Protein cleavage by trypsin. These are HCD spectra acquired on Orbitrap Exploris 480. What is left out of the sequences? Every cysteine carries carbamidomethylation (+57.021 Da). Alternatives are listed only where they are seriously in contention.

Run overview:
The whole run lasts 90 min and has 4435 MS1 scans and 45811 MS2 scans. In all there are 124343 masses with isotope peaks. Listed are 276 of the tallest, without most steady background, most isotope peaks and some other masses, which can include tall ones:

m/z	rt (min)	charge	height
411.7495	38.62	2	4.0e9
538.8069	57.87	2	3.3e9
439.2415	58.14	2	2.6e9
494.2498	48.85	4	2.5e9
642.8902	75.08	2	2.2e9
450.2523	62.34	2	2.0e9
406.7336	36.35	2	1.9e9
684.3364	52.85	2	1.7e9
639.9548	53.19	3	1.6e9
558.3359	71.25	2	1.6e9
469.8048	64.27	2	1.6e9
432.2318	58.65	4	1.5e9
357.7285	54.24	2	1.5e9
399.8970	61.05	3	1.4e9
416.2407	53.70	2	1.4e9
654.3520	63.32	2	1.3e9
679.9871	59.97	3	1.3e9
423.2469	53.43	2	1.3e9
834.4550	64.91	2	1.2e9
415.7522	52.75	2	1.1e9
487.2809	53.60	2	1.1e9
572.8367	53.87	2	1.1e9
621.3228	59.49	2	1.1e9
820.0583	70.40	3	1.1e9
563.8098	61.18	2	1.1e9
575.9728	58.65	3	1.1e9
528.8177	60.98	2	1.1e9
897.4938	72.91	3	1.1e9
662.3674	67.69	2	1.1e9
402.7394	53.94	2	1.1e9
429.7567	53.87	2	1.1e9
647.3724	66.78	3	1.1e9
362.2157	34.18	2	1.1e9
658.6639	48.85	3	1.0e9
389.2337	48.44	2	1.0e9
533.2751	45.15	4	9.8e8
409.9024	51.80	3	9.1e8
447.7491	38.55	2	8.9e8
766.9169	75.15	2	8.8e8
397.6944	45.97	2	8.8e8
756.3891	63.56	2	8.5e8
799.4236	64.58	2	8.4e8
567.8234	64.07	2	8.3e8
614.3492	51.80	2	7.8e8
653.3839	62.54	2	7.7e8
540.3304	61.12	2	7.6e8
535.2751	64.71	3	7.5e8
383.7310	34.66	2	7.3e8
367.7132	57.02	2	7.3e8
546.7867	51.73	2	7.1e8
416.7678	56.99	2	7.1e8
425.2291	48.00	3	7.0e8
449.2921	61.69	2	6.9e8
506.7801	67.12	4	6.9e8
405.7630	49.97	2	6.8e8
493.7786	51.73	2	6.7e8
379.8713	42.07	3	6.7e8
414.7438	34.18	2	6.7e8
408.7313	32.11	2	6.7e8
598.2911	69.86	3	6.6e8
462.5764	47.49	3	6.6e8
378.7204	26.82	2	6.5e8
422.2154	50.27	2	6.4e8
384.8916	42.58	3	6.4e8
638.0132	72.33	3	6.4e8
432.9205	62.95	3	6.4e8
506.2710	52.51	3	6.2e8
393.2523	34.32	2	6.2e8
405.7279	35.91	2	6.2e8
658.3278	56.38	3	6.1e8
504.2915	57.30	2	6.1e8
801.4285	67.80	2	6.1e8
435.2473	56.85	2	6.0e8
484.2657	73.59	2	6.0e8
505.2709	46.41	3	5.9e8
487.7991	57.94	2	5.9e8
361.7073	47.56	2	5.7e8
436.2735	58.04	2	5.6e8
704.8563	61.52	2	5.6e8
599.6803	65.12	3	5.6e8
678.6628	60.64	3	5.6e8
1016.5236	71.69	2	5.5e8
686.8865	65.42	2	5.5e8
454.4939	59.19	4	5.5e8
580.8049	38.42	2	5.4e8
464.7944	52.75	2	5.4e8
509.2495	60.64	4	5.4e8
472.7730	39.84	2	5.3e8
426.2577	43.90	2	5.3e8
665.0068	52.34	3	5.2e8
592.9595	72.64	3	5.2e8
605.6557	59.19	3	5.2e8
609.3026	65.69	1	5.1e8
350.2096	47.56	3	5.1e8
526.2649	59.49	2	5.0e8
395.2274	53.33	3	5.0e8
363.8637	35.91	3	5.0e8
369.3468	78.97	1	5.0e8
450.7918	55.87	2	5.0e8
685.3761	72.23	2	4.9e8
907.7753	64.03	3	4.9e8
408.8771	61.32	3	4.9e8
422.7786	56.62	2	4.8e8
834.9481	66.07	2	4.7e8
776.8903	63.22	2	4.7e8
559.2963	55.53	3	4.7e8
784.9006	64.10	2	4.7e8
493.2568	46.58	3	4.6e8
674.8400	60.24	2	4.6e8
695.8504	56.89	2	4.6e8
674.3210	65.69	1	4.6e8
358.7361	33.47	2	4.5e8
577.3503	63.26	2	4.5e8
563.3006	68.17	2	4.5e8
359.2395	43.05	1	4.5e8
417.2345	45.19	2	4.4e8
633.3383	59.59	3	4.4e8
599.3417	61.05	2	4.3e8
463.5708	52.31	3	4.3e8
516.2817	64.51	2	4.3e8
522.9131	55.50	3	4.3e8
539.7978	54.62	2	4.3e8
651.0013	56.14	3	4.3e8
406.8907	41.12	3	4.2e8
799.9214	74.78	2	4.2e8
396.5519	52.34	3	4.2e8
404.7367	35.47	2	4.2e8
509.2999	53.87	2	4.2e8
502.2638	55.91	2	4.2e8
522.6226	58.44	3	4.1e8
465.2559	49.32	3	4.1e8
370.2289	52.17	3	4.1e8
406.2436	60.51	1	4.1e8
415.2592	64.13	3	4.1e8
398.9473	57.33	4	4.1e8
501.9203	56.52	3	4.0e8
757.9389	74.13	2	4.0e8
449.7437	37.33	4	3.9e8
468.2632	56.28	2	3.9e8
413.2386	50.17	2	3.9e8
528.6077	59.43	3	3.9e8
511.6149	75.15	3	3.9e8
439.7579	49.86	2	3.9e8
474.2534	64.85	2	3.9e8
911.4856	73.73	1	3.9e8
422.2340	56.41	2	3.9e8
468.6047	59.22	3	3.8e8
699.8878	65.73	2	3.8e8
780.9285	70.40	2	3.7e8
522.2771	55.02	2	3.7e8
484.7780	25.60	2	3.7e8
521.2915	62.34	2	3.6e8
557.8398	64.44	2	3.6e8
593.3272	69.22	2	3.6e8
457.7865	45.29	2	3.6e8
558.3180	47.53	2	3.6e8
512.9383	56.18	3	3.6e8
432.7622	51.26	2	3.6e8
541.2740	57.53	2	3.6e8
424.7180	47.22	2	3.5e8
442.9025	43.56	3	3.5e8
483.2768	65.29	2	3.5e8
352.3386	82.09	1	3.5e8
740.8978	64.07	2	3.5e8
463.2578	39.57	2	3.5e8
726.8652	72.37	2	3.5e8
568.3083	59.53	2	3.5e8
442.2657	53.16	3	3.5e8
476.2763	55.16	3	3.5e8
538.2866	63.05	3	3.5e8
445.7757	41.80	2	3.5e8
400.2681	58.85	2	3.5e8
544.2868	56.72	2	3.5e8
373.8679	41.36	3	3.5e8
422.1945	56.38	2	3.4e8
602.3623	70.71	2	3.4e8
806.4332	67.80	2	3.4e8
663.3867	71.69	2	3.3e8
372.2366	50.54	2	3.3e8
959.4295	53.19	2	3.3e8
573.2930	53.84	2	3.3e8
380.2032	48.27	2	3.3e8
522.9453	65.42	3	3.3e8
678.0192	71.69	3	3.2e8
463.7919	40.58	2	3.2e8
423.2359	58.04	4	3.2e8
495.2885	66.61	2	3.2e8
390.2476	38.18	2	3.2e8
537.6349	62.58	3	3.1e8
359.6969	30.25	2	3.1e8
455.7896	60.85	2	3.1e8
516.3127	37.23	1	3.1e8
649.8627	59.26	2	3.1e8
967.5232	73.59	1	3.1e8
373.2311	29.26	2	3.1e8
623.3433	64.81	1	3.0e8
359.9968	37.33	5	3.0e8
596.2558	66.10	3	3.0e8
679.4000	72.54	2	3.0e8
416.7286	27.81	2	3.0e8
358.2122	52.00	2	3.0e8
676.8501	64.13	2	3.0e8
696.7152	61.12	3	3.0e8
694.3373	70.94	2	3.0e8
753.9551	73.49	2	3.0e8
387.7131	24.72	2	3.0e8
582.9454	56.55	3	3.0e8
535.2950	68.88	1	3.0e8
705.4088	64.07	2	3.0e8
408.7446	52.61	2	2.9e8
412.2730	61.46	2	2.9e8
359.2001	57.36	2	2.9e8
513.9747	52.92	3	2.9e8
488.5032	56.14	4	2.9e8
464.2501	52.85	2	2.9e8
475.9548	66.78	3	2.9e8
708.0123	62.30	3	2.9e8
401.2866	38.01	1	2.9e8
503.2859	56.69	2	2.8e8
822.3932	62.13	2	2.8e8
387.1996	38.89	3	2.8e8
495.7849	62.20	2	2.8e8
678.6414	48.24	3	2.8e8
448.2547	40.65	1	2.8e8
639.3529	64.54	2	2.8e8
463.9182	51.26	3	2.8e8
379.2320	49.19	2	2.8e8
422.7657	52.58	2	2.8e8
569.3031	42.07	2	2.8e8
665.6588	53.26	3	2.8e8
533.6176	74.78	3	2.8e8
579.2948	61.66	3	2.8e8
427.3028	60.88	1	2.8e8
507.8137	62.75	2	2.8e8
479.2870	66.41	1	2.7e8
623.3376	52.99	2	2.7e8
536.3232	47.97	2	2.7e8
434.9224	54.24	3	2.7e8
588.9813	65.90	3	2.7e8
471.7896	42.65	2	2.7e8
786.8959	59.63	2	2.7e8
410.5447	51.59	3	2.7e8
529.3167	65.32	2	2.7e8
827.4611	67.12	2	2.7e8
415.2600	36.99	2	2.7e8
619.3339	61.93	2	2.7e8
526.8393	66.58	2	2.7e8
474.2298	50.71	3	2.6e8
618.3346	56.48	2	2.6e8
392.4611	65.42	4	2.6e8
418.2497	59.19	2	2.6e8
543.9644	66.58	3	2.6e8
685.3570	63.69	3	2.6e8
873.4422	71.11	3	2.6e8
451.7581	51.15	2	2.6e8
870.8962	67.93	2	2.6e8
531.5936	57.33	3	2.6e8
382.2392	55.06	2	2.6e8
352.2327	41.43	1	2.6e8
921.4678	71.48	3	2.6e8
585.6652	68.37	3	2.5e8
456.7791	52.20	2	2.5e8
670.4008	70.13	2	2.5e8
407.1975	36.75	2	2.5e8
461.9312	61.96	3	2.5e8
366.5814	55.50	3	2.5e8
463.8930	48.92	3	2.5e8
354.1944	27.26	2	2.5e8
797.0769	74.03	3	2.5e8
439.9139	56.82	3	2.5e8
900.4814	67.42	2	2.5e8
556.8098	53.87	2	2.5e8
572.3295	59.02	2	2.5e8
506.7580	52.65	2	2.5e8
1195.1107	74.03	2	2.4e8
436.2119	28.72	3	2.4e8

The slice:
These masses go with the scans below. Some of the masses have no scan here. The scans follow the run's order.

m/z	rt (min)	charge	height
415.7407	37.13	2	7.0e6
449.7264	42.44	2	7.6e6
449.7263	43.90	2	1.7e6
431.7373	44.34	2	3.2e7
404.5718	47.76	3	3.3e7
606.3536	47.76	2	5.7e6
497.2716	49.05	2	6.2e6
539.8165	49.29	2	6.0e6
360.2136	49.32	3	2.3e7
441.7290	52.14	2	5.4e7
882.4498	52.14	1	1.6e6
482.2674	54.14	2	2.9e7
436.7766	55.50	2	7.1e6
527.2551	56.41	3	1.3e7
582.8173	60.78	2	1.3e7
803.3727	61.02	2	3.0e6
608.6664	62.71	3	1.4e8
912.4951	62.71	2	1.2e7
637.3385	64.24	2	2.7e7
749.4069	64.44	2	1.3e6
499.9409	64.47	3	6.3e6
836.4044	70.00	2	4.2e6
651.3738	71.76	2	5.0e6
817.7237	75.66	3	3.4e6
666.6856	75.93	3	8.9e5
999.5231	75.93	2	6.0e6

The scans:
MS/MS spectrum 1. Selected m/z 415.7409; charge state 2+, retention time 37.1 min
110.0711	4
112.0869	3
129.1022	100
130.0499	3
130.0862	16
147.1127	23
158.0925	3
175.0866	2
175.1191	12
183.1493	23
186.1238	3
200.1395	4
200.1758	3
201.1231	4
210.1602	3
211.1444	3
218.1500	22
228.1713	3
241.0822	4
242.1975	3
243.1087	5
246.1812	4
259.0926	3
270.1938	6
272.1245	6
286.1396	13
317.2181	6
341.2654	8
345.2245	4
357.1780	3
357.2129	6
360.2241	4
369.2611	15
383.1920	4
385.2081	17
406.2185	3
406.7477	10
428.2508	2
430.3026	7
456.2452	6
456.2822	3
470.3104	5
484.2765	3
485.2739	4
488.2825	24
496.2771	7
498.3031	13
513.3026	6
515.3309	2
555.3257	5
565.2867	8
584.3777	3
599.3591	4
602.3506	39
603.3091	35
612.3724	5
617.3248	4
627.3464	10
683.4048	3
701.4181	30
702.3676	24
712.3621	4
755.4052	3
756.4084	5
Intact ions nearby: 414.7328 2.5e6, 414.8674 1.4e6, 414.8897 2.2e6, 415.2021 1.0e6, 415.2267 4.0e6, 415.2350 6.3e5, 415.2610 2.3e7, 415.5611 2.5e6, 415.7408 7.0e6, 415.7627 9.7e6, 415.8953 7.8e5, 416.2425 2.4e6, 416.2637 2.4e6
Proposed peptides: unidentified
Part of the spectrum fits: KVGDLVAK (2+), giving y1 147.11, y2 218.15, b2 228.17, y3 317.22, y4 430.30, b5 513.30, y6 602.35, b6 612.37, b7 683.40, y7 701.42

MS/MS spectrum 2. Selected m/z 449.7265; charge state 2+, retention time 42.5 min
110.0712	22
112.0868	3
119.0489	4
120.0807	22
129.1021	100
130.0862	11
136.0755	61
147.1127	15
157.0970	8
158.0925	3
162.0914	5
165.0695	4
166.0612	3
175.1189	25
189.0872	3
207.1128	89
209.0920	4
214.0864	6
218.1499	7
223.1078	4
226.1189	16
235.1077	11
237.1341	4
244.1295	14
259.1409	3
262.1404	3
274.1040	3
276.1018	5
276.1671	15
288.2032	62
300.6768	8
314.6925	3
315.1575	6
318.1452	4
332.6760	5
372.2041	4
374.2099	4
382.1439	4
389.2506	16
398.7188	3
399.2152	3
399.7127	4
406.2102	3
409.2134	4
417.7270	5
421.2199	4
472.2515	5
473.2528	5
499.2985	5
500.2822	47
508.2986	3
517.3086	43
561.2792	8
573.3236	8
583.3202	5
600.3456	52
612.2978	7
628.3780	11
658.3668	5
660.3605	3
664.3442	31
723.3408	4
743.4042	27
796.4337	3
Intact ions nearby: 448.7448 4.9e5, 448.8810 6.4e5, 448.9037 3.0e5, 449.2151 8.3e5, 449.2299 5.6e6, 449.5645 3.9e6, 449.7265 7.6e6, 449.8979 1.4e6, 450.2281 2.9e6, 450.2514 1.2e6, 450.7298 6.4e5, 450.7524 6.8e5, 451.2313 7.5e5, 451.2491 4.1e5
Proposed peptides: {"SFM[Oxidation]QITR": "high, 99%"}
Ion assignments:
imm. R-NH3	112.09
imm. F	120.08
y1-NH3	158.09
y1	175.12
a2	207.11
b2	235.11
y2-NH3	259.14
y2	276.17
y5-CH4SO^2	300.68
b3-CH4SO	318.15
y5^2	332.68
y6-CH4SO^2	374.21
b3	382.14
y3	389.25
y6^2	406.21
parent-CH4SO^2	417.73
y4-H2O	499.30
y4-NH3	500.28
y4	517.31
y5-CH4SO	600.35
y5	664.34

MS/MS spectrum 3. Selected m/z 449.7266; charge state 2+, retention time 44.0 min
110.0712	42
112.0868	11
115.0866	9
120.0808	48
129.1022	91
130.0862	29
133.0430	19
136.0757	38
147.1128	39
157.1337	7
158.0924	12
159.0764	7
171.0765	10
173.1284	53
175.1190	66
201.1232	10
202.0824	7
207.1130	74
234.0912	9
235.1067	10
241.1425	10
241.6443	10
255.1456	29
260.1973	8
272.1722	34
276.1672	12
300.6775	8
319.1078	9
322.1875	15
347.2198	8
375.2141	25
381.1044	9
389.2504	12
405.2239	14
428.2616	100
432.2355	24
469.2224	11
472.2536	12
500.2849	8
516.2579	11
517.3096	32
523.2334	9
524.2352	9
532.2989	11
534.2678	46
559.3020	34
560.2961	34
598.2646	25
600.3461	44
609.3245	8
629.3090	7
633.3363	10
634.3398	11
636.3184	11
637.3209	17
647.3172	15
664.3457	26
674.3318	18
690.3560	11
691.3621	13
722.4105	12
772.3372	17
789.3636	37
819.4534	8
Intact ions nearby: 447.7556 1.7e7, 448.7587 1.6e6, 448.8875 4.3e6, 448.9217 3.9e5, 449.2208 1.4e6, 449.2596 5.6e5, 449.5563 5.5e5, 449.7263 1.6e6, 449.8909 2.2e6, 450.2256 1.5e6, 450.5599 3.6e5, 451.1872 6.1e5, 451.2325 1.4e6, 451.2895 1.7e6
The same precursor as scan 2. Shared peaks include scan 2's b2, y1, y2, y3, y4 and y5.
Proposed peptides: {"SFM[Oxidation]QITR": "high, 99%"}
Ion assignments:
imm. R-NH3	112.09
imm. F	120.08
y1-NH3	158.09
y1	175.12
a2	207.11
b2	235.11
y2	276.17
y3	389.25
y4-NH3	500.28
y4	517.31
y5-CH4SO	600.35
y5-NH3	647.32
y5	664.35
Probable second peptide in the scan: RFAGQNDMGVPR (3+), giving y2 272.17, b3 375.21, y4 428.26, b4 432.24, y5 559.30, b5 560.30, y6 674.33, b7 789.36

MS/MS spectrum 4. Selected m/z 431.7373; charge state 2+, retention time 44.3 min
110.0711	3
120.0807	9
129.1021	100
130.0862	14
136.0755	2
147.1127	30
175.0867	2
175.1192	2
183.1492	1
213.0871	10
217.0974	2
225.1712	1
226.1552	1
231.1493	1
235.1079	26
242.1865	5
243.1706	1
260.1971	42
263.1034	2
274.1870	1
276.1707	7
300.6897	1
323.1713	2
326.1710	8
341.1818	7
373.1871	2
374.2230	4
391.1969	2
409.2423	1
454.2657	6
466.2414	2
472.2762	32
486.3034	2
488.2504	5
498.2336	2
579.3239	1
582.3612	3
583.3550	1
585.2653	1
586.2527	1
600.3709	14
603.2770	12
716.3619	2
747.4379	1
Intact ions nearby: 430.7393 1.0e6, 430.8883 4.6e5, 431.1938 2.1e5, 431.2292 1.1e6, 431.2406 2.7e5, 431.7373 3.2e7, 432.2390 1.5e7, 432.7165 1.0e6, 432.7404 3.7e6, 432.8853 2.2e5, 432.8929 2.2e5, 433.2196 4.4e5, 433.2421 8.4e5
Proposed peptides: {"DFKPDLK": "high, 99%"}
Ion assignments:
imm. F	120.08
y1-H2O	129.10
y1-NH3	130.09
y1	147.11
int PD	213.09
int KP	226.16
a2	235.11
y2-H2O	242.19
y2-NH3	243.17
y2	260.20
b2	263.10
int FK	276.17
y5^2	300.69
int PDL	326.17
int KPD	341.18
b3-H2O	373.19
y6^2	374.22
b3	391.20
y4-H2O	454.27
y4	472.28
b4	488.25
y5-H2O	582.36
b5-H2O	585.27
b5-NH3	586.25
y5	600.37
b5	603.28
b6	716.36
y6	747.44

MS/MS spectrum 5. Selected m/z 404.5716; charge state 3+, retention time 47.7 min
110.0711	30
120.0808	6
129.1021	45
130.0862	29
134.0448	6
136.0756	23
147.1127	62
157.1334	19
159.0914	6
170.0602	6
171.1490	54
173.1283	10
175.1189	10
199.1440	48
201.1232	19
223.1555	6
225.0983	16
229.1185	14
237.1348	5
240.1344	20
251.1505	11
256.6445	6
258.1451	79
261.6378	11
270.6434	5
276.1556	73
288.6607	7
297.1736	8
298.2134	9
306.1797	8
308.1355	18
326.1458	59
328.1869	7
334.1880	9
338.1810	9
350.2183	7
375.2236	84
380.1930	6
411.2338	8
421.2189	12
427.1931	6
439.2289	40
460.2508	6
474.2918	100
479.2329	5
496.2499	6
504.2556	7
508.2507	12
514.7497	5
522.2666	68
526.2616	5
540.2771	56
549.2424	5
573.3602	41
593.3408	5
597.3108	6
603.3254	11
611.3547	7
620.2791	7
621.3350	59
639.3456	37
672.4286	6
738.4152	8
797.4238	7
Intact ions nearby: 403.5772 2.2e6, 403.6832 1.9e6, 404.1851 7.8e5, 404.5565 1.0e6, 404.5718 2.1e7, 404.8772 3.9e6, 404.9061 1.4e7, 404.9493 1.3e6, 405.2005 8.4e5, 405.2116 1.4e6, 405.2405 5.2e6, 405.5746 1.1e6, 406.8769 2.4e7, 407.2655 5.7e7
Proposed peptides: {"TSHITVVVVEK": "high, 99%"}
Ion assignments:
imm. H	110.07
y1-H2O	129.10
y1-NH3	130.09
y1	147.11
int VV-CO	171.15
int TV-CO	173.13
int VV	199.14
int TV	201.12
int HI-CO	223.16
int SH	225.10
int VE	229.12
int HI	251.15
y2-H2O	258.15
b5-H2O^2	261.64
b5^2	270.64
y2	276.16
int VVV	298.21
b3-H2O	308.14
b3	326.15
int VVE	328.19
int SHI	338.18
y3	375.22
a4	411.23
b4-H2O	421.22
b4	439.23
y4	474.29
b5-H2O	522.27
b5	540.28
y5	573.36
a6	611.35
b6-H2O	621.34
b6	639.35
y6	672.43
b7	738.42

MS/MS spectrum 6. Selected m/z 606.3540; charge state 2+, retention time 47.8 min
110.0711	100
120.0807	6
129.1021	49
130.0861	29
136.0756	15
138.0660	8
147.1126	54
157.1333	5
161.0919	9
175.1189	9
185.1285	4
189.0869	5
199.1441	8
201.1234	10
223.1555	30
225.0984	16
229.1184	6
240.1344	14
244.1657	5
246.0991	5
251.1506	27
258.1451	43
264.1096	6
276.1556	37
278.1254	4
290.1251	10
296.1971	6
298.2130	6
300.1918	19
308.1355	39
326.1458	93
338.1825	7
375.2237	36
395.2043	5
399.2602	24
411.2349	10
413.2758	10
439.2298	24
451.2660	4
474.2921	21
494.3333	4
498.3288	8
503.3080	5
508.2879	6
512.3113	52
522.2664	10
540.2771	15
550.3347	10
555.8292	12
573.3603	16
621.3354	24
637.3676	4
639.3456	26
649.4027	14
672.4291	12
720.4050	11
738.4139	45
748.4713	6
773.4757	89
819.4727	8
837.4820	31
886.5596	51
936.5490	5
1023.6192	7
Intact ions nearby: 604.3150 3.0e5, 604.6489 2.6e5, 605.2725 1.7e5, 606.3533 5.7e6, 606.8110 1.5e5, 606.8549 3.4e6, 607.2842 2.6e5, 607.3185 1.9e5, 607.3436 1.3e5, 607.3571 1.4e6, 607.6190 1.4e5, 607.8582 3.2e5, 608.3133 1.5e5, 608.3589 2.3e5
Same neutral mass as scan 5, in a different charge state and at about the same time. The peaks in common include that scan's b6, b7, y1, y2, y3, y4, y5 and y6.
Proposed peptides: {"TSHITVVVVEK": "high, 99%"}
Ion assignments:
imm. H	110.07
y1-H2O	129.10
y1-NH3	130.09
y1	147.11
a2	161.09
b2	189.09
int VV	199.14
int TV	201.12
int HI-CO	223.16
int SH	225.10
int VE	229.12
int HI	251.15
y2-H2O	258.15
y2	276.16
int VVV	298.21
int TVV	300.19
b3-H2O	308.14
b3	326.15
int SHI	338.18
y3	375.22
int TVVV	399.26
a4	411.23
int ITVV	413.28
b4	439.23
int HITV	451.27
y4	474.29
y9-H2O^2	503.31
y9^2	512.31
b5-H2O	522.27
b5	540.28
y10^2	555.83
y5	573.36
b6-H2O	621.34
b6	639.35
y6	672.43
b7-H2O	720.41
b7	738.41
y7	773.48
b8-H2O	819.47
b8	837.48
y8	886.56
b9	936.55
y9	1023.62

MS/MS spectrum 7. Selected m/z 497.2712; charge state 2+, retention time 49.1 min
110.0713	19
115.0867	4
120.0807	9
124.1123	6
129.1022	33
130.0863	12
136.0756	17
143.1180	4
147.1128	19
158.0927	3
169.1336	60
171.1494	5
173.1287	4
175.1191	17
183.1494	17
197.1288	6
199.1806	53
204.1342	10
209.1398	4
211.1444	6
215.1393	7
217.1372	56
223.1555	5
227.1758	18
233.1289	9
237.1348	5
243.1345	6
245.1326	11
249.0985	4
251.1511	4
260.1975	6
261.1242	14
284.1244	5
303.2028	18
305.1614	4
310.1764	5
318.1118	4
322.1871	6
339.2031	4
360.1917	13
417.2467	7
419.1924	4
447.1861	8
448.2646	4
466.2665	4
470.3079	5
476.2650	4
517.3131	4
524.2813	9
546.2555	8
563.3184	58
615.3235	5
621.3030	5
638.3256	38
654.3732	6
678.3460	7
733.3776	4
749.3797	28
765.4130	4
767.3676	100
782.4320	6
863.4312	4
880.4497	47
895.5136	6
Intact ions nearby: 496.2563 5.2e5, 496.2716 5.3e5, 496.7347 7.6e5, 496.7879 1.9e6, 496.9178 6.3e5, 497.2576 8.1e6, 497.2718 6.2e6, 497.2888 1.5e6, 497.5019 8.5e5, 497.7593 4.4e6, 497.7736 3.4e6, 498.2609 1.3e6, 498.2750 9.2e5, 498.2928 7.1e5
Proposed peptides: {"ILENTTFR": "high, 99%"}
Ion assignments:
imm. F	120.08
y1-NH3	158.09
y1	175.12
a2	199.18
b2	227.18
y2-NH3	305.16
y2	322.19
y4	524.28
y5-NH3	621.30
y5	638.33
y6	767.37
y7-NH3	863.43
y7	880.45
Probable second peptide in the scan: IMADPYVGK (2+), giving y1 147.11, y2 204.13, b2 245.13, y3 303.20, y4 466.27, y5 563.32, y6 678.35, y7 749.38

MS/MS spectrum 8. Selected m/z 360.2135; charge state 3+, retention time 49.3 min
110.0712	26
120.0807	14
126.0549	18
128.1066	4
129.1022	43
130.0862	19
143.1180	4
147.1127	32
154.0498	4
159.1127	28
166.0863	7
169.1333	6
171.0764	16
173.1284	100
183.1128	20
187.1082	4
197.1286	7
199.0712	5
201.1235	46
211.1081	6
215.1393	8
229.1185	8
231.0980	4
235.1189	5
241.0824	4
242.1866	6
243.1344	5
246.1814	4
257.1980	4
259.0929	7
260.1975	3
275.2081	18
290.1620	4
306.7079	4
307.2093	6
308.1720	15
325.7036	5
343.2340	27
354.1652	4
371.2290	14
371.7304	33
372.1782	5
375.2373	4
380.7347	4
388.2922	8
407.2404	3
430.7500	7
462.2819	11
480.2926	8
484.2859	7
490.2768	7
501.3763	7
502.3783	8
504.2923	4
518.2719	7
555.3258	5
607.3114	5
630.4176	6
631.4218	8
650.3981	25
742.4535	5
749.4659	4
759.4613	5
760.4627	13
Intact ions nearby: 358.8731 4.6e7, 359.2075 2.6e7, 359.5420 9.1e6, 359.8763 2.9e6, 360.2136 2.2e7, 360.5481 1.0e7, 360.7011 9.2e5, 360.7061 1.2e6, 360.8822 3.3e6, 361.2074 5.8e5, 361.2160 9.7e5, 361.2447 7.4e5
Proposed peptides: {"SLEVGLHPVK": "high, 99%"}
Ion assignments:
imm. H	110.07
y1-H2O	129.10
y1-NH3	130.09
y1	147.11
int PV-CO	169.13
a2	173.13
b2-H2O	183.11
int PV	197.13
b2	201.12
int EV-H2O	211.11
int LE-CO	215.14
int EV	229.12
int HP	235.12
int LE	243.13
y2	246.18
int GLH	308.17
y6^2	325.70
y3	343.23
y7^2	375.24
int VGLH	407.24
y8-H2O^2	430.75
y4-H2O	462.28
y4	480.29
y6	650.40
y7	749.47
Probable second peptide in the scan: ESVEELIKK (3+), giving y2 275.21, y3 388.29, y4 501.38, y5 630.42, y6 759.46

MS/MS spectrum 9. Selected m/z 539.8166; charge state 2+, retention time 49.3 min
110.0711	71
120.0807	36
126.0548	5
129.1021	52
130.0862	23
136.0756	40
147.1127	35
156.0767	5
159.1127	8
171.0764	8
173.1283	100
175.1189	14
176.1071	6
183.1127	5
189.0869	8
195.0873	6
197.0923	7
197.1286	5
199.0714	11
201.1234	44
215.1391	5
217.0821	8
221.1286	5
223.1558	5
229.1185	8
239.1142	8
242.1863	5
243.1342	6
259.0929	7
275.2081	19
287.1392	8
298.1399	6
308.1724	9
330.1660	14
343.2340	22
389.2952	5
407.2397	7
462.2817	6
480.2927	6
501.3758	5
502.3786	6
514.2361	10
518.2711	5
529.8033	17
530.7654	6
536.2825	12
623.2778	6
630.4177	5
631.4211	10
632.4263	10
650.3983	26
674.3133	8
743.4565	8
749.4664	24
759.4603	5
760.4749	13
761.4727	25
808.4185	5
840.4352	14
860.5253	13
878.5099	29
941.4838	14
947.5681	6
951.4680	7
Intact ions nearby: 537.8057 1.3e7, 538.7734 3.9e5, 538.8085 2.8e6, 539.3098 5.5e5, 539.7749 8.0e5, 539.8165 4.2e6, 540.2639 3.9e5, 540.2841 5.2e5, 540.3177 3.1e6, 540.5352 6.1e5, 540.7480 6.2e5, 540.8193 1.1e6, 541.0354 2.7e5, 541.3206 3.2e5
Same neutral mass as scan 8, in a different charge state and at about the same time. The peaks in common include scan 8's b2, y1, y3, y4, y6 and y7.
Proposed peptides: {"SLEVGLHPVK": "high, 99%"}
Ion assignments:
imm. H	110.07
y1-H2O	129.10
y1-NH3	130.09
y1	147.11
a2	173.13
b2-H2O	183.11
int PV	197.13
b2	201.12
int LE-CO	215.14
int EV	229.12
int LE	243.13
int GLH	308.17
b3	330.17
y3	343.23
int VGLH	407.24
y4-H2O	462.28
y4	480.29
y6	650.40
y7	749.47
y8	878.51

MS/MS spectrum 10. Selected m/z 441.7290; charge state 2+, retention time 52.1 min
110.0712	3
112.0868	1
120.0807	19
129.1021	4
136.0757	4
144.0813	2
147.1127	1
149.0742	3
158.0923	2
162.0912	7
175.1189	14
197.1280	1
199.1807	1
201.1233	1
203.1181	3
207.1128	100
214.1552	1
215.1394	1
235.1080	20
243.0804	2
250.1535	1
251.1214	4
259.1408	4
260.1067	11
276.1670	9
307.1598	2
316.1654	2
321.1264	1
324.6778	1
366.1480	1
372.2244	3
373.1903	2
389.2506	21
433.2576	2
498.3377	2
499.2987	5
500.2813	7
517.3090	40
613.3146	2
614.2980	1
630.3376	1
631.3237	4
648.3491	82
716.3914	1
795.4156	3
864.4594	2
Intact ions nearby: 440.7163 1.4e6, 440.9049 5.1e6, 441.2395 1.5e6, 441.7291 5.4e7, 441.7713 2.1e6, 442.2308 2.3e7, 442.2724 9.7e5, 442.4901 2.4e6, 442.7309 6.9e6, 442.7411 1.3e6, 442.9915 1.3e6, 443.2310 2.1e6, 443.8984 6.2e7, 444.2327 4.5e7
Compared with scan 2, the neutral mass is about 16.00 Da lighter. The peaks in common include that scan's b2, y1, y2, y3 and y4. Shifted by that mass, divided by the ion's charge: that scan's b3 to 366.15, y5 to 648.35, y5^2 to 324.68.
Proposed peptides: {"SFMQITR": "high, 99%"}
Ion assignments:
imm. R-NH3	112.09
imm. F	120.08
y1-NH3	158.09
y1	175.12
int IT-H2O	197.13
a2	207.11
int IT	215.14
b2	235.11
y4-H2O^2	250.15
y2-NH3	259.14
int MQ	260.11
y2	276.17
y5-NH3^2	316.17
y5^2	324.68
b3	366.15
y3-NH3	372.22
int MQI	373.19
y3	389.25
y4-H2O	499.30
y4-NH3	500.28
y4	517.31
y5-H2O	630.34
y5-NH3	631.32
y5	648.35
y6	795.42

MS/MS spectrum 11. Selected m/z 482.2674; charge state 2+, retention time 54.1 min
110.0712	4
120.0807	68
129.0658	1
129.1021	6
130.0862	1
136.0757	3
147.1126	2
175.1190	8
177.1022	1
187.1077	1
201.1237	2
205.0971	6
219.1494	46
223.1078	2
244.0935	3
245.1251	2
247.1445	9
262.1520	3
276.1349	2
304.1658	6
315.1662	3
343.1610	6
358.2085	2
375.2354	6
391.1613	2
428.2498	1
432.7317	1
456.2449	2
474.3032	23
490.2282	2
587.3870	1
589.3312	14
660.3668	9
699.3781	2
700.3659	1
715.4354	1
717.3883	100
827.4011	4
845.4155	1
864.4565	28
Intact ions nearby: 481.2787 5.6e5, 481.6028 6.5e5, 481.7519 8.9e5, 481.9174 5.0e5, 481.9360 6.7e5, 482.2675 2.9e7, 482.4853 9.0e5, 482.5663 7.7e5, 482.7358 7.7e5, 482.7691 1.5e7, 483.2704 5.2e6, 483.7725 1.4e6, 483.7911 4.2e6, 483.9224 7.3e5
Proposed peptides: {"VFGADVISR": "high, 99%"}
Ion assignments:
imm. F	120.08
int GA	129.07
y1	175.12
int FG-CO	177.10
int IS	201.12
int FG	205.10
a2	219.15
int GAD	244.09
y2-NH3	245.13
b2	247.14
y2	262.15
int FGA	276.13
b3	304.17
int GADV	343.16
y3-NH3	358.21
y3	375.24
int FGAD	391.16
y8^2	432.73
y4	474.30
b5	490.23
y5	589.33
y6	660.37
y7-H2O	699.38
y7-NH3	700.37
y7	717.39
y8	864.46

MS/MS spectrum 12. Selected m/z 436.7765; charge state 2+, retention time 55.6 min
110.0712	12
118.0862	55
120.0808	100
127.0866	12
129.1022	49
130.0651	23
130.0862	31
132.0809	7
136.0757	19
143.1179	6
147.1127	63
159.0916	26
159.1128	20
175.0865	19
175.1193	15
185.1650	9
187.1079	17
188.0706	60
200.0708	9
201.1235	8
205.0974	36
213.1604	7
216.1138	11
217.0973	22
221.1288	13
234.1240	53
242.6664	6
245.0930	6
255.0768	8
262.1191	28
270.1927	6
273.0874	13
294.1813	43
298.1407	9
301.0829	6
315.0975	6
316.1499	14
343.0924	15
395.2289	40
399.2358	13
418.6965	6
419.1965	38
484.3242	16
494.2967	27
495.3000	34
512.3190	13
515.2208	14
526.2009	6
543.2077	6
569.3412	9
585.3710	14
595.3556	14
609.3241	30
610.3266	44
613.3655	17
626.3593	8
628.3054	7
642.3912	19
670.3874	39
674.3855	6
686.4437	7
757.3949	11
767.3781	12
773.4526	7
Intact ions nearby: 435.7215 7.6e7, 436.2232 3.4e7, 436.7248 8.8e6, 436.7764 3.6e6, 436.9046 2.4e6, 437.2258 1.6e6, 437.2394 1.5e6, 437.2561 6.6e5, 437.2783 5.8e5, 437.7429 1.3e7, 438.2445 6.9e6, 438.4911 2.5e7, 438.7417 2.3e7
Proposed peptides: {"SVVLLVDK": "medium, 70%"}
Ion assignments:
y1-H2O	129.10
y1-NH3	130.09
y1	147.11
a2	159.11
b2	187.11
y6	686.44

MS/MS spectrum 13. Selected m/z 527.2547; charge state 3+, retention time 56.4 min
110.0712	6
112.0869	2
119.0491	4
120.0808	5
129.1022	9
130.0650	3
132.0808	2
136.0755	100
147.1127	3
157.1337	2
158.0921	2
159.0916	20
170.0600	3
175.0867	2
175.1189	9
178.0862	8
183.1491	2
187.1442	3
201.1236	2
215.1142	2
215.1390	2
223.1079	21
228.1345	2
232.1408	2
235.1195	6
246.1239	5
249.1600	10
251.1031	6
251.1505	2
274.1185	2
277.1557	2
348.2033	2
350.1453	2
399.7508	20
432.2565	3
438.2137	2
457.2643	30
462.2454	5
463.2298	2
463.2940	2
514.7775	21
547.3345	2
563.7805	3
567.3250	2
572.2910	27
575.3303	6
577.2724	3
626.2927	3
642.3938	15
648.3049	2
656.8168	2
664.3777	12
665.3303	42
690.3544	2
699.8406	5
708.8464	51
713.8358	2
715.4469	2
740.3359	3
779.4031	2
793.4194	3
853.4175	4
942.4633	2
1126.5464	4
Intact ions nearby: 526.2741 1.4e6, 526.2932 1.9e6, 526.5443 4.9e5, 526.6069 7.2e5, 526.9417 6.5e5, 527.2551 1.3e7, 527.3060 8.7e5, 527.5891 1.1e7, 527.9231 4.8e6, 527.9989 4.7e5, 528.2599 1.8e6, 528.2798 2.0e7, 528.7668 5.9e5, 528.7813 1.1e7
Proposed peptides: {"YSWDDDRPLSIGR": "high, 99%"}
Ion assignments:
imm. R-NH3	112.09
imm. Y	136.08
y1-NH3	158.09
imm. W	159.09
y1	175.12
int LS	201.12
y2-NH3	215.11
a2	223.11
y2	232.14
int SW-CO	246.12
b2	251.10
int SW	274.12
y7^2	399.75
y4	432.26
y8^2	457.26
y9^2	514.78
y10-NH3^2	563.78
y10^2	572.29
y6	642.39
y11-NH3^2	656.82
y11^2	665.33
y12-H2O^2	699.84
y12^2	708.85
y10-NH3	1126.55

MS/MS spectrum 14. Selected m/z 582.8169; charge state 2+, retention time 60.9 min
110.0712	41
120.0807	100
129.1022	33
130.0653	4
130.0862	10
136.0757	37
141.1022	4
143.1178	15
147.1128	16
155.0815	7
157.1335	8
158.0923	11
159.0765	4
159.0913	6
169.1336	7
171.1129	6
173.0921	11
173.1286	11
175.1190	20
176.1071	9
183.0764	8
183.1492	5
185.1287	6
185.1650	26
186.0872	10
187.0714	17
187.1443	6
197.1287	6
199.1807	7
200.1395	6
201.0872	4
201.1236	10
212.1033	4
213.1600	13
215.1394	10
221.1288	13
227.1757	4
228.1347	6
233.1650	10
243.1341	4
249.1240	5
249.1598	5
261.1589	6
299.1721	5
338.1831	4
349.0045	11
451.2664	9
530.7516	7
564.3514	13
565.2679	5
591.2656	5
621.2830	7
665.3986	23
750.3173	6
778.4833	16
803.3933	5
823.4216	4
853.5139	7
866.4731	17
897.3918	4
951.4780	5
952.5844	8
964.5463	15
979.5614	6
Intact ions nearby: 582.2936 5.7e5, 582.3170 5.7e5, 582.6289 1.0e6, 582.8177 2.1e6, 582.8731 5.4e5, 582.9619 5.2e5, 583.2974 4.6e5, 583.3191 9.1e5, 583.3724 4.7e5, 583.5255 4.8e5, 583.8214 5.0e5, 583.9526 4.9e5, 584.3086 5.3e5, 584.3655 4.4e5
Proposed peptides: {"EAGELTLLYR": "high, 99%"}
Ion assignments:
imm. Y	136.08
y1-NH3	158.09
a2	173.09
y1	175.12
b2-H2O	183.08
b2	201.09
y2	338.18
y3	451.27
y4	564.35
y5	665.40
y6	778.48
y8	964.55

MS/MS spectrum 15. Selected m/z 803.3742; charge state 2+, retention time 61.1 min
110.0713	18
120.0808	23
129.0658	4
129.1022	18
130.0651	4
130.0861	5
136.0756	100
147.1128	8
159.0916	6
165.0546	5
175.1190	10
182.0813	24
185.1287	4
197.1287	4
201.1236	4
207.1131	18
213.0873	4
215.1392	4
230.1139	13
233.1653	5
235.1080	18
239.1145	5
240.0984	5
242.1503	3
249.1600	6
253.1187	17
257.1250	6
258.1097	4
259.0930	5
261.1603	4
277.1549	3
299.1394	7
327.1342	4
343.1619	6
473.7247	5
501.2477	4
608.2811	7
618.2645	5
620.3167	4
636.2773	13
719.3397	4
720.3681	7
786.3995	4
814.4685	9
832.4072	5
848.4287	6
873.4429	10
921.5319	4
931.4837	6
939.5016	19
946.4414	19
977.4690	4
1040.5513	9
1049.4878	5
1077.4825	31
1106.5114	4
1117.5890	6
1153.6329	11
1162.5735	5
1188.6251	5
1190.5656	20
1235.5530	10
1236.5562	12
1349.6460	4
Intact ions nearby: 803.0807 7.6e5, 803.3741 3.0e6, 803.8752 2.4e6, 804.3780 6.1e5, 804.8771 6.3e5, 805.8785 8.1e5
Proposed peptides: {"YYATHPVNMIYAY": "high, 99%"}
Ion assignments:
imm. H	110.07
imm. Y	136.08
y1	182.08
int PV	197.13
y2-H2O	235.11
int TH	239.11
int IY-CO	249.16
y2	253.12
int IY	277.15
a2	299.14
b2	327.13
b8^2	473.72
a5	608.28
b5-H2O	618.26
b5	636.28
b7	832.41
b8	946.44
a9	1049.49
b9	1077.48
a10	1162.57
b10	1190.57

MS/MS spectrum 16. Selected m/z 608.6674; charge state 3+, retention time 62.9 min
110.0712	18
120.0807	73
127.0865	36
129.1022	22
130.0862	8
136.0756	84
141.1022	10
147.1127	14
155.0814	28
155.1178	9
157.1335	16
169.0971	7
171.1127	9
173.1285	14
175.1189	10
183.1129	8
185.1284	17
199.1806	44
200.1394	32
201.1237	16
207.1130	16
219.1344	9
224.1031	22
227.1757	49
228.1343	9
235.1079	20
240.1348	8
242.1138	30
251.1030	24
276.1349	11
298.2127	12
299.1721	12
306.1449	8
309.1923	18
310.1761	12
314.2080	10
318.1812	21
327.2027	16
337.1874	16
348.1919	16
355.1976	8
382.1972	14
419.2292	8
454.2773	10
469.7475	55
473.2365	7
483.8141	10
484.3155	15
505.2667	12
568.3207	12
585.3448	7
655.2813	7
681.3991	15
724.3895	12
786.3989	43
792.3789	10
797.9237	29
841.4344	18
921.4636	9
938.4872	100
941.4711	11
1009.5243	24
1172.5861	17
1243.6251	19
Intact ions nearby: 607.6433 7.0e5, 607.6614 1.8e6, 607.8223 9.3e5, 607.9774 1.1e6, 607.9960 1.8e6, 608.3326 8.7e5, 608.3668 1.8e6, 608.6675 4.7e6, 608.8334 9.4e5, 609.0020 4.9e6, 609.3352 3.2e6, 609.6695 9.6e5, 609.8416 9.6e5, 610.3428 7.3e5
Proposed peptides: {"GPSIIIAYAPCINHGLK": "high, 99%"}
Ion assignments:
imm. H	110.07
a2	127.09
y1-H2O	129.10
y1-NH3	130.09
imm. Y	136.08
int AP-CO	141.10
y1	147.11
b2	155.08
int IA-CO	157.13
int AP	169.10
int GL	171.11
int SI-CO	173.13
int SI-H2O	183.11
int IA	185.13
int II-CO	199.18
int IN-CO	200.14
int SI	201.12
int AY-CO	207.11
b3-H2O	224.10
int II	227.18
int IN	228.13
int AY	235.11
b3	242.11
int IIA	298.21
int AYA	306.14
int SII	314.21
a4	327.20
b4-H2O	337.19
int IAY	348.19
b4	355.20
int IAYA	419.23
y4	454.28
y8^2	469.75
y9^2	505.27
y5	568.32
y6	681.40
y7	841.43
y8-NH3	921.46
y8	938.49
y9	1009.52
y10	1172.59
y11	1243.63

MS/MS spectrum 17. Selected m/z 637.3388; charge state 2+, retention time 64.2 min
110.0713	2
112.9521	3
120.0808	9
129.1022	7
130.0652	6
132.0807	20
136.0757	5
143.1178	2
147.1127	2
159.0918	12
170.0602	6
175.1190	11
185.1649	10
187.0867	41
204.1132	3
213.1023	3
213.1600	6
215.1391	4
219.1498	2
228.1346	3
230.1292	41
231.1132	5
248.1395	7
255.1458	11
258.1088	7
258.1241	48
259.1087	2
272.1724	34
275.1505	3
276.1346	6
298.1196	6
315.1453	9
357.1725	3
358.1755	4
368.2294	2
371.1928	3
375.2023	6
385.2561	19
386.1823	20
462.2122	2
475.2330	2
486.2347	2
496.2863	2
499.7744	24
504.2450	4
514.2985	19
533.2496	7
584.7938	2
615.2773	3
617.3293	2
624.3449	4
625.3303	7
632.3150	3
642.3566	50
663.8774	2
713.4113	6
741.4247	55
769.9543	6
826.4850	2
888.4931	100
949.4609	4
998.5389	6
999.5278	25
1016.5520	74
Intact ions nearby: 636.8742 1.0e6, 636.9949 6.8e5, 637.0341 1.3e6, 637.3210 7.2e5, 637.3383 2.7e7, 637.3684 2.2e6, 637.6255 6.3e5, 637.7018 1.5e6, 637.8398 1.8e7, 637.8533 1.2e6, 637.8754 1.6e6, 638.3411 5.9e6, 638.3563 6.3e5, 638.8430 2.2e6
Proposed peptides: {"AWQFVQELPR": "high, 99%"}
Ion assignments:
imm. F	120.08
imm. W	159.09
y1	175.12
int VQ	228.13
a2	230.13
int QF-CO	248.14
y2-NH3	255.15
int QE	258.11
b2	258.12
y2	272.17
int QF	276.13
int WQ	315.15
y3-NH3	368.23
int QEL	371.19
int QFV	375.20
y3	385.26
b3	386.18
int WQF	462.21
y4-H2O	496.29
y8-H2O^2	499.77
int FVQE	504.25
y4	514.30
b4	533.25
y5-H2O	624.34
y5-NH3	625.33
b5	632.32
y5	642.36
y6	741.42
y7	888.49
y8-H2O	998.54
y8-NH3	999.53
y8	1016.55

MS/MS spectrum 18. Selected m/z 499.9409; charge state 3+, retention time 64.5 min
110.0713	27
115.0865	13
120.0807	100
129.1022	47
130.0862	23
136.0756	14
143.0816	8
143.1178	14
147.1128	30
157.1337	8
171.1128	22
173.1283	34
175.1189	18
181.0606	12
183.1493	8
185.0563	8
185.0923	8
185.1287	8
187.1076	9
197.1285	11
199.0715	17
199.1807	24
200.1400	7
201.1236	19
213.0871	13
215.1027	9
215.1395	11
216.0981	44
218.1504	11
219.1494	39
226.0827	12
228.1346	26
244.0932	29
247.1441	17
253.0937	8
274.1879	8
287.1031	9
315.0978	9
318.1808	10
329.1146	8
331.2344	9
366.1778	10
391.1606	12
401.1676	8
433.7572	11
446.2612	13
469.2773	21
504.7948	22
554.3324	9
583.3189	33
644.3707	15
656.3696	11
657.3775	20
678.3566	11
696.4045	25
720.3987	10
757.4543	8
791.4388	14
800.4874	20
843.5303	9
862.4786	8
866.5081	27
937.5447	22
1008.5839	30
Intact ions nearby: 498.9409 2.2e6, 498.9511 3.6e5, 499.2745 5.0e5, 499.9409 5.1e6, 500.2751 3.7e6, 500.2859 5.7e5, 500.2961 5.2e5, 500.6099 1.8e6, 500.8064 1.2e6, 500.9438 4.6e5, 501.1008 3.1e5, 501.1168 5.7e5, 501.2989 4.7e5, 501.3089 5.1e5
Proposed peptides: {"NEFVAAGLLHDIAK": "high, 99%"}
Ion assignments:
imm. H	110.07
int AA-CO	115.09
imm. F	120.08
y1-H2O	129.10
y1-NH3	130.09
int AA	143.08
int VA-CO	143.12
y1	147.11
int IA-CO	157.13
int VA	171.11
int IA	185.13
y2-H2O	200.14
y2-NH3	201.12
a2	216.10
y2	218.15
int FV-CO	219.15
b2-H2O	226.08
b2	244.09
int FV	247.14
int HD	253.09
int FVA	318.18
y3	331.23
int LHD	366.18
b3	391.16
y8^2	433.76
y4	446.26
y9^2	469.28
y10^2	504.79
y11^2	554.33
y5	583.32
y6	696.40
y8	866.51
y9	937.54
y10	1008.58

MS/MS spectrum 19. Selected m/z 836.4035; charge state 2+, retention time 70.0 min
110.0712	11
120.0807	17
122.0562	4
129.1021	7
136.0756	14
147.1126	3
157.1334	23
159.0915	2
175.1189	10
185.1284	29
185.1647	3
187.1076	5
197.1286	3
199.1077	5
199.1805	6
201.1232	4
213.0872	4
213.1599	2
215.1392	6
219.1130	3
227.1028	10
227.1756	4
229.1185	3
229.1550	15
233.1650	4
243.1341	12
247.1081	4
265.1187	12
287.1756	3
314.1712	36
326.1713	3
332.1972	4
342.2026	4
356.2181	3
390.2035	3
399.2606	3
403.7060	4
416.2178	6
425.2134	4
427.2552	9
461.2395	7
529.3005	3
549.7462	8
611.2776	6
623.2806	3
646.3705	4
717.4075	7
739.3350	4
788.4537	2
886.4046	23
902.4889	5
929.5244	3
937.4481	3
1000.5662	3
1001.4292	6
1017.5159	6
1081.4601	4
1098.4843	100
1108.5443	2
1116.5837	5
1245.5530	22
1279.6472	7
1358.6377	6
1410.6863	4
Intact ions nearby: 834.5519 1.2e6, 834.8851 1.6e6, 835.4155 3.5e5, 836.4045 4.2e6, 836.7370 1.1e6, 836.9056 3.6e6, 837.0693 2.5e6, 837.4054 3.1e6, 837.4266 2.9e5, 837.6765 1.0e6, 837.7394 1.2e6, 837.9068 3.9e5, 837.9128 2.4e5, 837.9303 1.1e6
Proposed peptides: {"ALELFPDFQGESYR": "high, 99%"}
Ion assignments:
imm. F	120.08
imm. Y	136.08
a2	157.13
y1	175.12
b2	185.13
int PD	213.09
int LE-CO	215.14
int LE	243.13
b3	314.17
int LEL	356.22
int ELF	390.20
a4	399.26
y3	425.21
b4	427.26
y9^2	549.75
y5	611.28
y10^2	623.28
y6	739.34
y7	886.40
y8	1001.43
y9-NH3	1081.46
y9	1098.48
y10	1245.55
y11	1358.64
Probable second peptide in the scan: EYPEVELTHMYVDNAAMQLVR (3+), giving y5 646.37, y6 717.41, y8 902.49, y9 1017.52, y10 1116.58, y11 1279.65, y12 1410.69

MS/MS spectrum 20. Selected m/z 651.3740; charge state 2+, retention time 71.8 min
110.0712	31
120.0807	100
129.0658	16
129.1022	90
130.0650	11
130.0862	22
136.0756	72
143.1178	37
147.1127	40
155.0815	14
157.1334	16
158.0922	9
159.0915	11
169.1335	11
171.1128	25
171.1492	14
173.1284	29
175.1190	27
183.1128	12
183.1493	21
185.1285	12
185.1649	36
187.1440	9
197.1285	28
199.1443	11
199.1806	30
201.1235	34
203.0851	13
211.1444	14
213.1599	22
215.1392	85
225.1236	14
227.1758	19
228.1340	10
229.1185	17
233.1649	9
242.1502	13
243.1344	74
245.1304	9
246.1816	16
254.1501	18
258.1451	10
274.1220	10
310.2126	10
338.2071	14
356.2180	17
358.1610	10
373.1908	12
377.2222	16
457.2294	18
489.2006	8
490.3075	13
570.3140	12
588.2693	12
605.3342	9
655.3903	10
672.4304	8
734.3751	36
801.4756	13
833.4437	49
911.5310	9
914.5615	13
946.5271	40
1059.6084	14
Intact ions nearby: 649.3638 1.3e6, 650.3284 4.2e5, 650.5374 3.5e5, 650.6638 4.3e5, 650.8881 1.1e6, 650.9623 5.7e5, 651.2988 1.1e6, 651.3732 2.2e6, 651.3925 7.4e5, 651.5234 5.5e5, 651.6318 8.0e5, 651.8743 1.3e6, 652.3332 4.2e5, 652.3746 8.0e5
Proposed peptides: {"ELILVEDIMVK": "high, 99%"}
Ion assignments:
y1-H2O	129.10
y1-NH3	130.09
y1	147.11
a2	215.14
b2-H2O	225.12
b2	243.13
y2	246.18
b3-H2O	338.21
b3	356.22
int EDI	358.16
y3	377.22
int LVED	457.23
int EDIM	489.20
y4	490.31
y5	605.33
y6	734.38
y7	833.44
y8	946.53
y9	1059.61

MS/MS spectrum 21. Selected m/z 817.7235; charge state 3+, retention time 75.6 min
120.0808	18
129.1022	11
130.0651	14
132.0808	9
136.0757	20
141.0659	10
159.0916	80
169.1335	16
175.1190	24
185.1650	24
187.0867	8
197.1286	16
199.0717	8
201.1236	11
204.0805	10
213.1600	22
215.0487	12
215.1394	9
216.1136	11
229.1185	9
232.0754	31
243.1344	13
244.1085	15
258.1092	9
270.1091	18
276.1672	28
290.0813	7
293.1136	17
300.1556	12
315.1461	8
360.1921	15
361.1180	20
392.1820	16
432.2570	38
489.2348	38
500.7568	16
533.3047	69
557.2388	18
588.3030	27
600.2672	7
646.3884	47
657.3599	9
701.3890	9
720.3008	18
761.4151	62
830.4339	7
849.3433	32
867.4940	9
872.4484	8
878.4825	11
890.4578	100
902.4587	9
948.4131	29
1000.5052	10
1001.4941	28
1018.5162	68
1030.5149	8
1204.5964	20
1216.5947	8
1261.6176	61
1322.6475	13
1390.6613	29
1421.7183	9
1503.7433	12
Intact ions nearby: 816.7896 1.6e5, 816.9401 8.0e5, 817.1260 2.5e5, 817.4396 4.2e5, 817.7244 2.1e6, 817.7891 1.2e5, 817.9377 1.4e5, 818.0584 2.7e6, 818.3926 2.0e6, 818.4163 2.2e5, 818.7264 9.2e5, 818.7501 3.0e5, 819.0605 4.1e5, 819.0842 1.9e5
Proposed peptides: {"ACEPVYEVIEGWQEDITGVTR": "high, 99%"}
Ion assignments:
imm. Y	136.08
imm. W	159.09
int PV-CO	169.13
y1	175.12
int VI-CO	185.17
int PV	197.13
int VT	201.12
a2	204.08
int VI	213.16
int IT	215.14
int GW-CO	216.11
int EV	229.12
b2	232.08
int IE	243.13
int GW	244.11
int QE	258.11
y2	276.17
int CE	290.08
int YE	293.11
int IEG	300.16
int WQ	315.15
int PVY	360.19
b3	361.12
int VYE	392.18
y4	432.26
int EPVY	489.23
y9-H2O^2	500.76
y5	533.30
b5	557.24
int PVYEV	588.30
y6	646.39
int PVYEVI	701.39
b6	720.30
y7	761.42
b7	849.34
y8-H2O	872.45
y8	890.46
b8	948.41
y9-H2O	1000.51
y9-NH3	1001.49
y9	1018.52
y10	1204.60
y11	1261.62
y12	1390.66
y13	1503.74

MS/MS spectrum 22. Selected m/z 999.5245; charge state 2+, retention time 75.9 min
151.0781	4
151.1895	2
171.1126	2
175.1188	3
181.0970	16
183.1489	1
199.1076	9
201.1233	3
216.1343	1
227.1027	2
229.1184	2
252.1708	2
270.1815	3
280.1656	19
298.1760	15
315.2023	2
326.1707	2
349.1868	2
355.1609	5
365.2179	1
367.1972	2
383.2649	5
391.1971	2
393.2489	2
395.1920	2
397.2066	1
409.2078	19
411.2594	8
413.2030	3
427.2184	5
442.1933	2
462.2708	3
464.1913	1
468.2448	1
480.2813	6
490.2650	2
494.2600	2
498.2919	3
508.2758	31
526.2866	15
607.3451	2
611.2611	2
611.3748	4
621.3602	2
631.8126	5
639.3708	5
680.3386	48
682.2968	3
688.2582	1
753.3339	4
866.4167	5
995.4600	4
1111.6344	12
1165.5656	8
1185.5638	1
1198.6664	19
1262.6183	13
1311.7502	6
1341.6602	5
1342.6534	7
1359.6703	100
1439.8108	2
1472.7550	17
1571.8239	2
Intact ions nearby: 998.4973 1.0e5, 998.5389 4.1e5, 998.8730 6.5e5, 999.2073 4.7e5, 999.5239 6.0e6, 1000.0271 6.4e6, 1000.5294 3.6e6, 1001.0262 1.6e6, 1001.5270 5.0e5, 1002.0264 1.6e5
Proposed peptides: {"DLPTVLPPGLEIAAFCER": "high, 99%"}
Ion assignments:
int GL	171.11
y1	175.12
int PT-H2O	181.10
int PT	199.11
a2	201.12
b2	229.12
a3	298.18
b3	326.17
int LPPG	365.22
int PGLE	397.21
b4-H2O	409.21
int LPTV	411.26
b4	427.22
y3	464.19
int PPGLE	494.26
a5	498.29
b5-H2O	508.28
b5	526.29
int PPGLEI	607.35
y4	611.26
a6	611.37
b6-H2O	621.36
y11^2	631.81
b6	639.37
y12^2	680.34
y5	682.30
y6	753.33
y7	866.42
y8	995.46
y10	1165.57
y11	1262.62
y12-H2O	1341.66
y12-NH3	1342.65
y12	1359.67
y13	1472.76
y14	1571.82

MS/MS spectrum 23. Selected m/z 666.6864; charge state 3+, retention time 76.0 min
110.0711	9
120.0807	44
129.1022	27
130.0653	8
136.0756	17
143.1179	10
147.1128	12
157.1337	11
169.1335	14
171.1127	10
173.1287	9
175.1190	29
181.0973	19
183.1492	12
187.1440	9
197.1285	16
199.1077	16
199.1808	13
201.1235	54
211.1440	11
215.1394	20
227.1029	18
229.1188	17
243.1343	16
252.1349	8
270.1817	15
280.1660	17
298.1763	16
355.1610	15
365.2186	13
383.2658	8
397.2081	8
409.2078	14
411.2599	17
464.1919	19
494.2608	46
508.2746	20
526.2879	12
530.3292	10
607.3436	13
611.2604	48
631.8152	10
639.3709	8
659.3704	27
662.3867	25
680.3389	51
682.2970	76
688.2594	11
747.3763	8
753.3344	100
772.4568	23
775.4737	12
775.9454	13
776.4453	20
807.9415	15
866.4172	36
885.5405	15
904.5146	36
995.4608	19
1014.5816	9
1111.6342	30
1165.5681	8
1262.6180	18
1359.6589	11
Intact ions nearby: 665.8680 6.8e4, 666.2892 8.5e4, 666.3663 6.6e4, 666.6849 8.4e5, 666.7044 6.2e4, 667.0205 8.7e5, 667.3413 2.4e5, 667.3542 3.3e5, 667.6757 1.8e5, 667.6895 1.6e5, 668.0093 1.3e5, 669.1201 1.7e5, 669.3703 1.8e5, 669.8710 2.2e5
Same neutral mass as scan 22, at another charge and at about the same time. The peaks in common include that scan's y5, y6, y7, y8, y10, y11, y11^2 and y12^2.
Proposed peptides: {"DLPTVLPPGLEIAAFCER": "high, 99%"}
Ion assignments:
imm. F	120.08
int GL-CO	143.12
int GL	171.11
y1	175.12
int PT-H2O	181.10
int LP-CO	183.15
int PT	199.11
a2	201.12
int LP	211.14
int LE-CO	215.14
b2	229.12
int LE	243.13
int PPG	252.13
a3	298.18
int LPPG	365.22
int PGLE	397.21
b4-H2O	409.21
int LPTV	411.26
y3	464.19
int PPGLE	494.26
b5-H2O	508.27
b5	526.29
int PPGLEI	607.34
y4	611.26
y11^2	631.82
b6	639.37
y12^2	680.34
y5	682.30
y6	753.33
y7	866.42
y8	995.46
y10	1165.57
y11	1262.62

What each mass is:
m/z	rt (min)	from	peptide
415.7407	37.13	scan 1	unlabelled
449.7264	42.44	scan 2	SFM[Oxidation]QITR
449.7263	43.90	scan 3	SFM[Oxidation]QITR
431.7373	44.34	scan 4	DFKPDLK
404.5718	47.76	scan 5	TSHITVVVVEK
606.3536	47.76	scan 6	TSHITVVVVEK
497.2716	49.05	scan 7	ILENTTFR
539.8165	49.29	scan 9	SLEVGLHPVK
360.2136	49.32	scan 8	SLEVGLHPVK
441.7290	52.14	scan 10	SFMQITR
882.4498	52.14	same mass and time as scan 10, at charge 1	SFMQITR
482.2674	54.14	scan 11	VFGADVISR
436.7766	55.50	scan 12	SVVLLVDK (uncertain)
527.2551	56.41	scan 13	YSWDDDRPLSIGR
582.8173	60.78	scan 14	EAGELTLLYR
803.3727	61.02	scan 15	YYATHPVNMIYAY
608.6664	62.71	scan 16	GPSIIIAYAPCINHGLK
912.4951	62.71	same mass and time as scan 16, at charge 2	GPSIIIAYAPCINHGLK
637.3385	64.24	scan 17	AWQFVQELPR
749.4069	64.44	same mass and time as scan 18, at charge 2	NEFVAAGLLHDIAK
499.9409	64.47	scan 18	NEFVAAGLLHDIAK
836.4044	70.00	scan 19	ALELFPDFQGESYR
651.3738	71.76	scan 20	ELILVEDIMVK
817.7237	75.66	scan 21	ACEPVYEVIEGWQEDITGVTR
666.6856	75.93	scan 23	DLPTVLPPGLEIAAFCER
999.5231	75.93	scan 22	DLPTVLPPGLEIAAFCER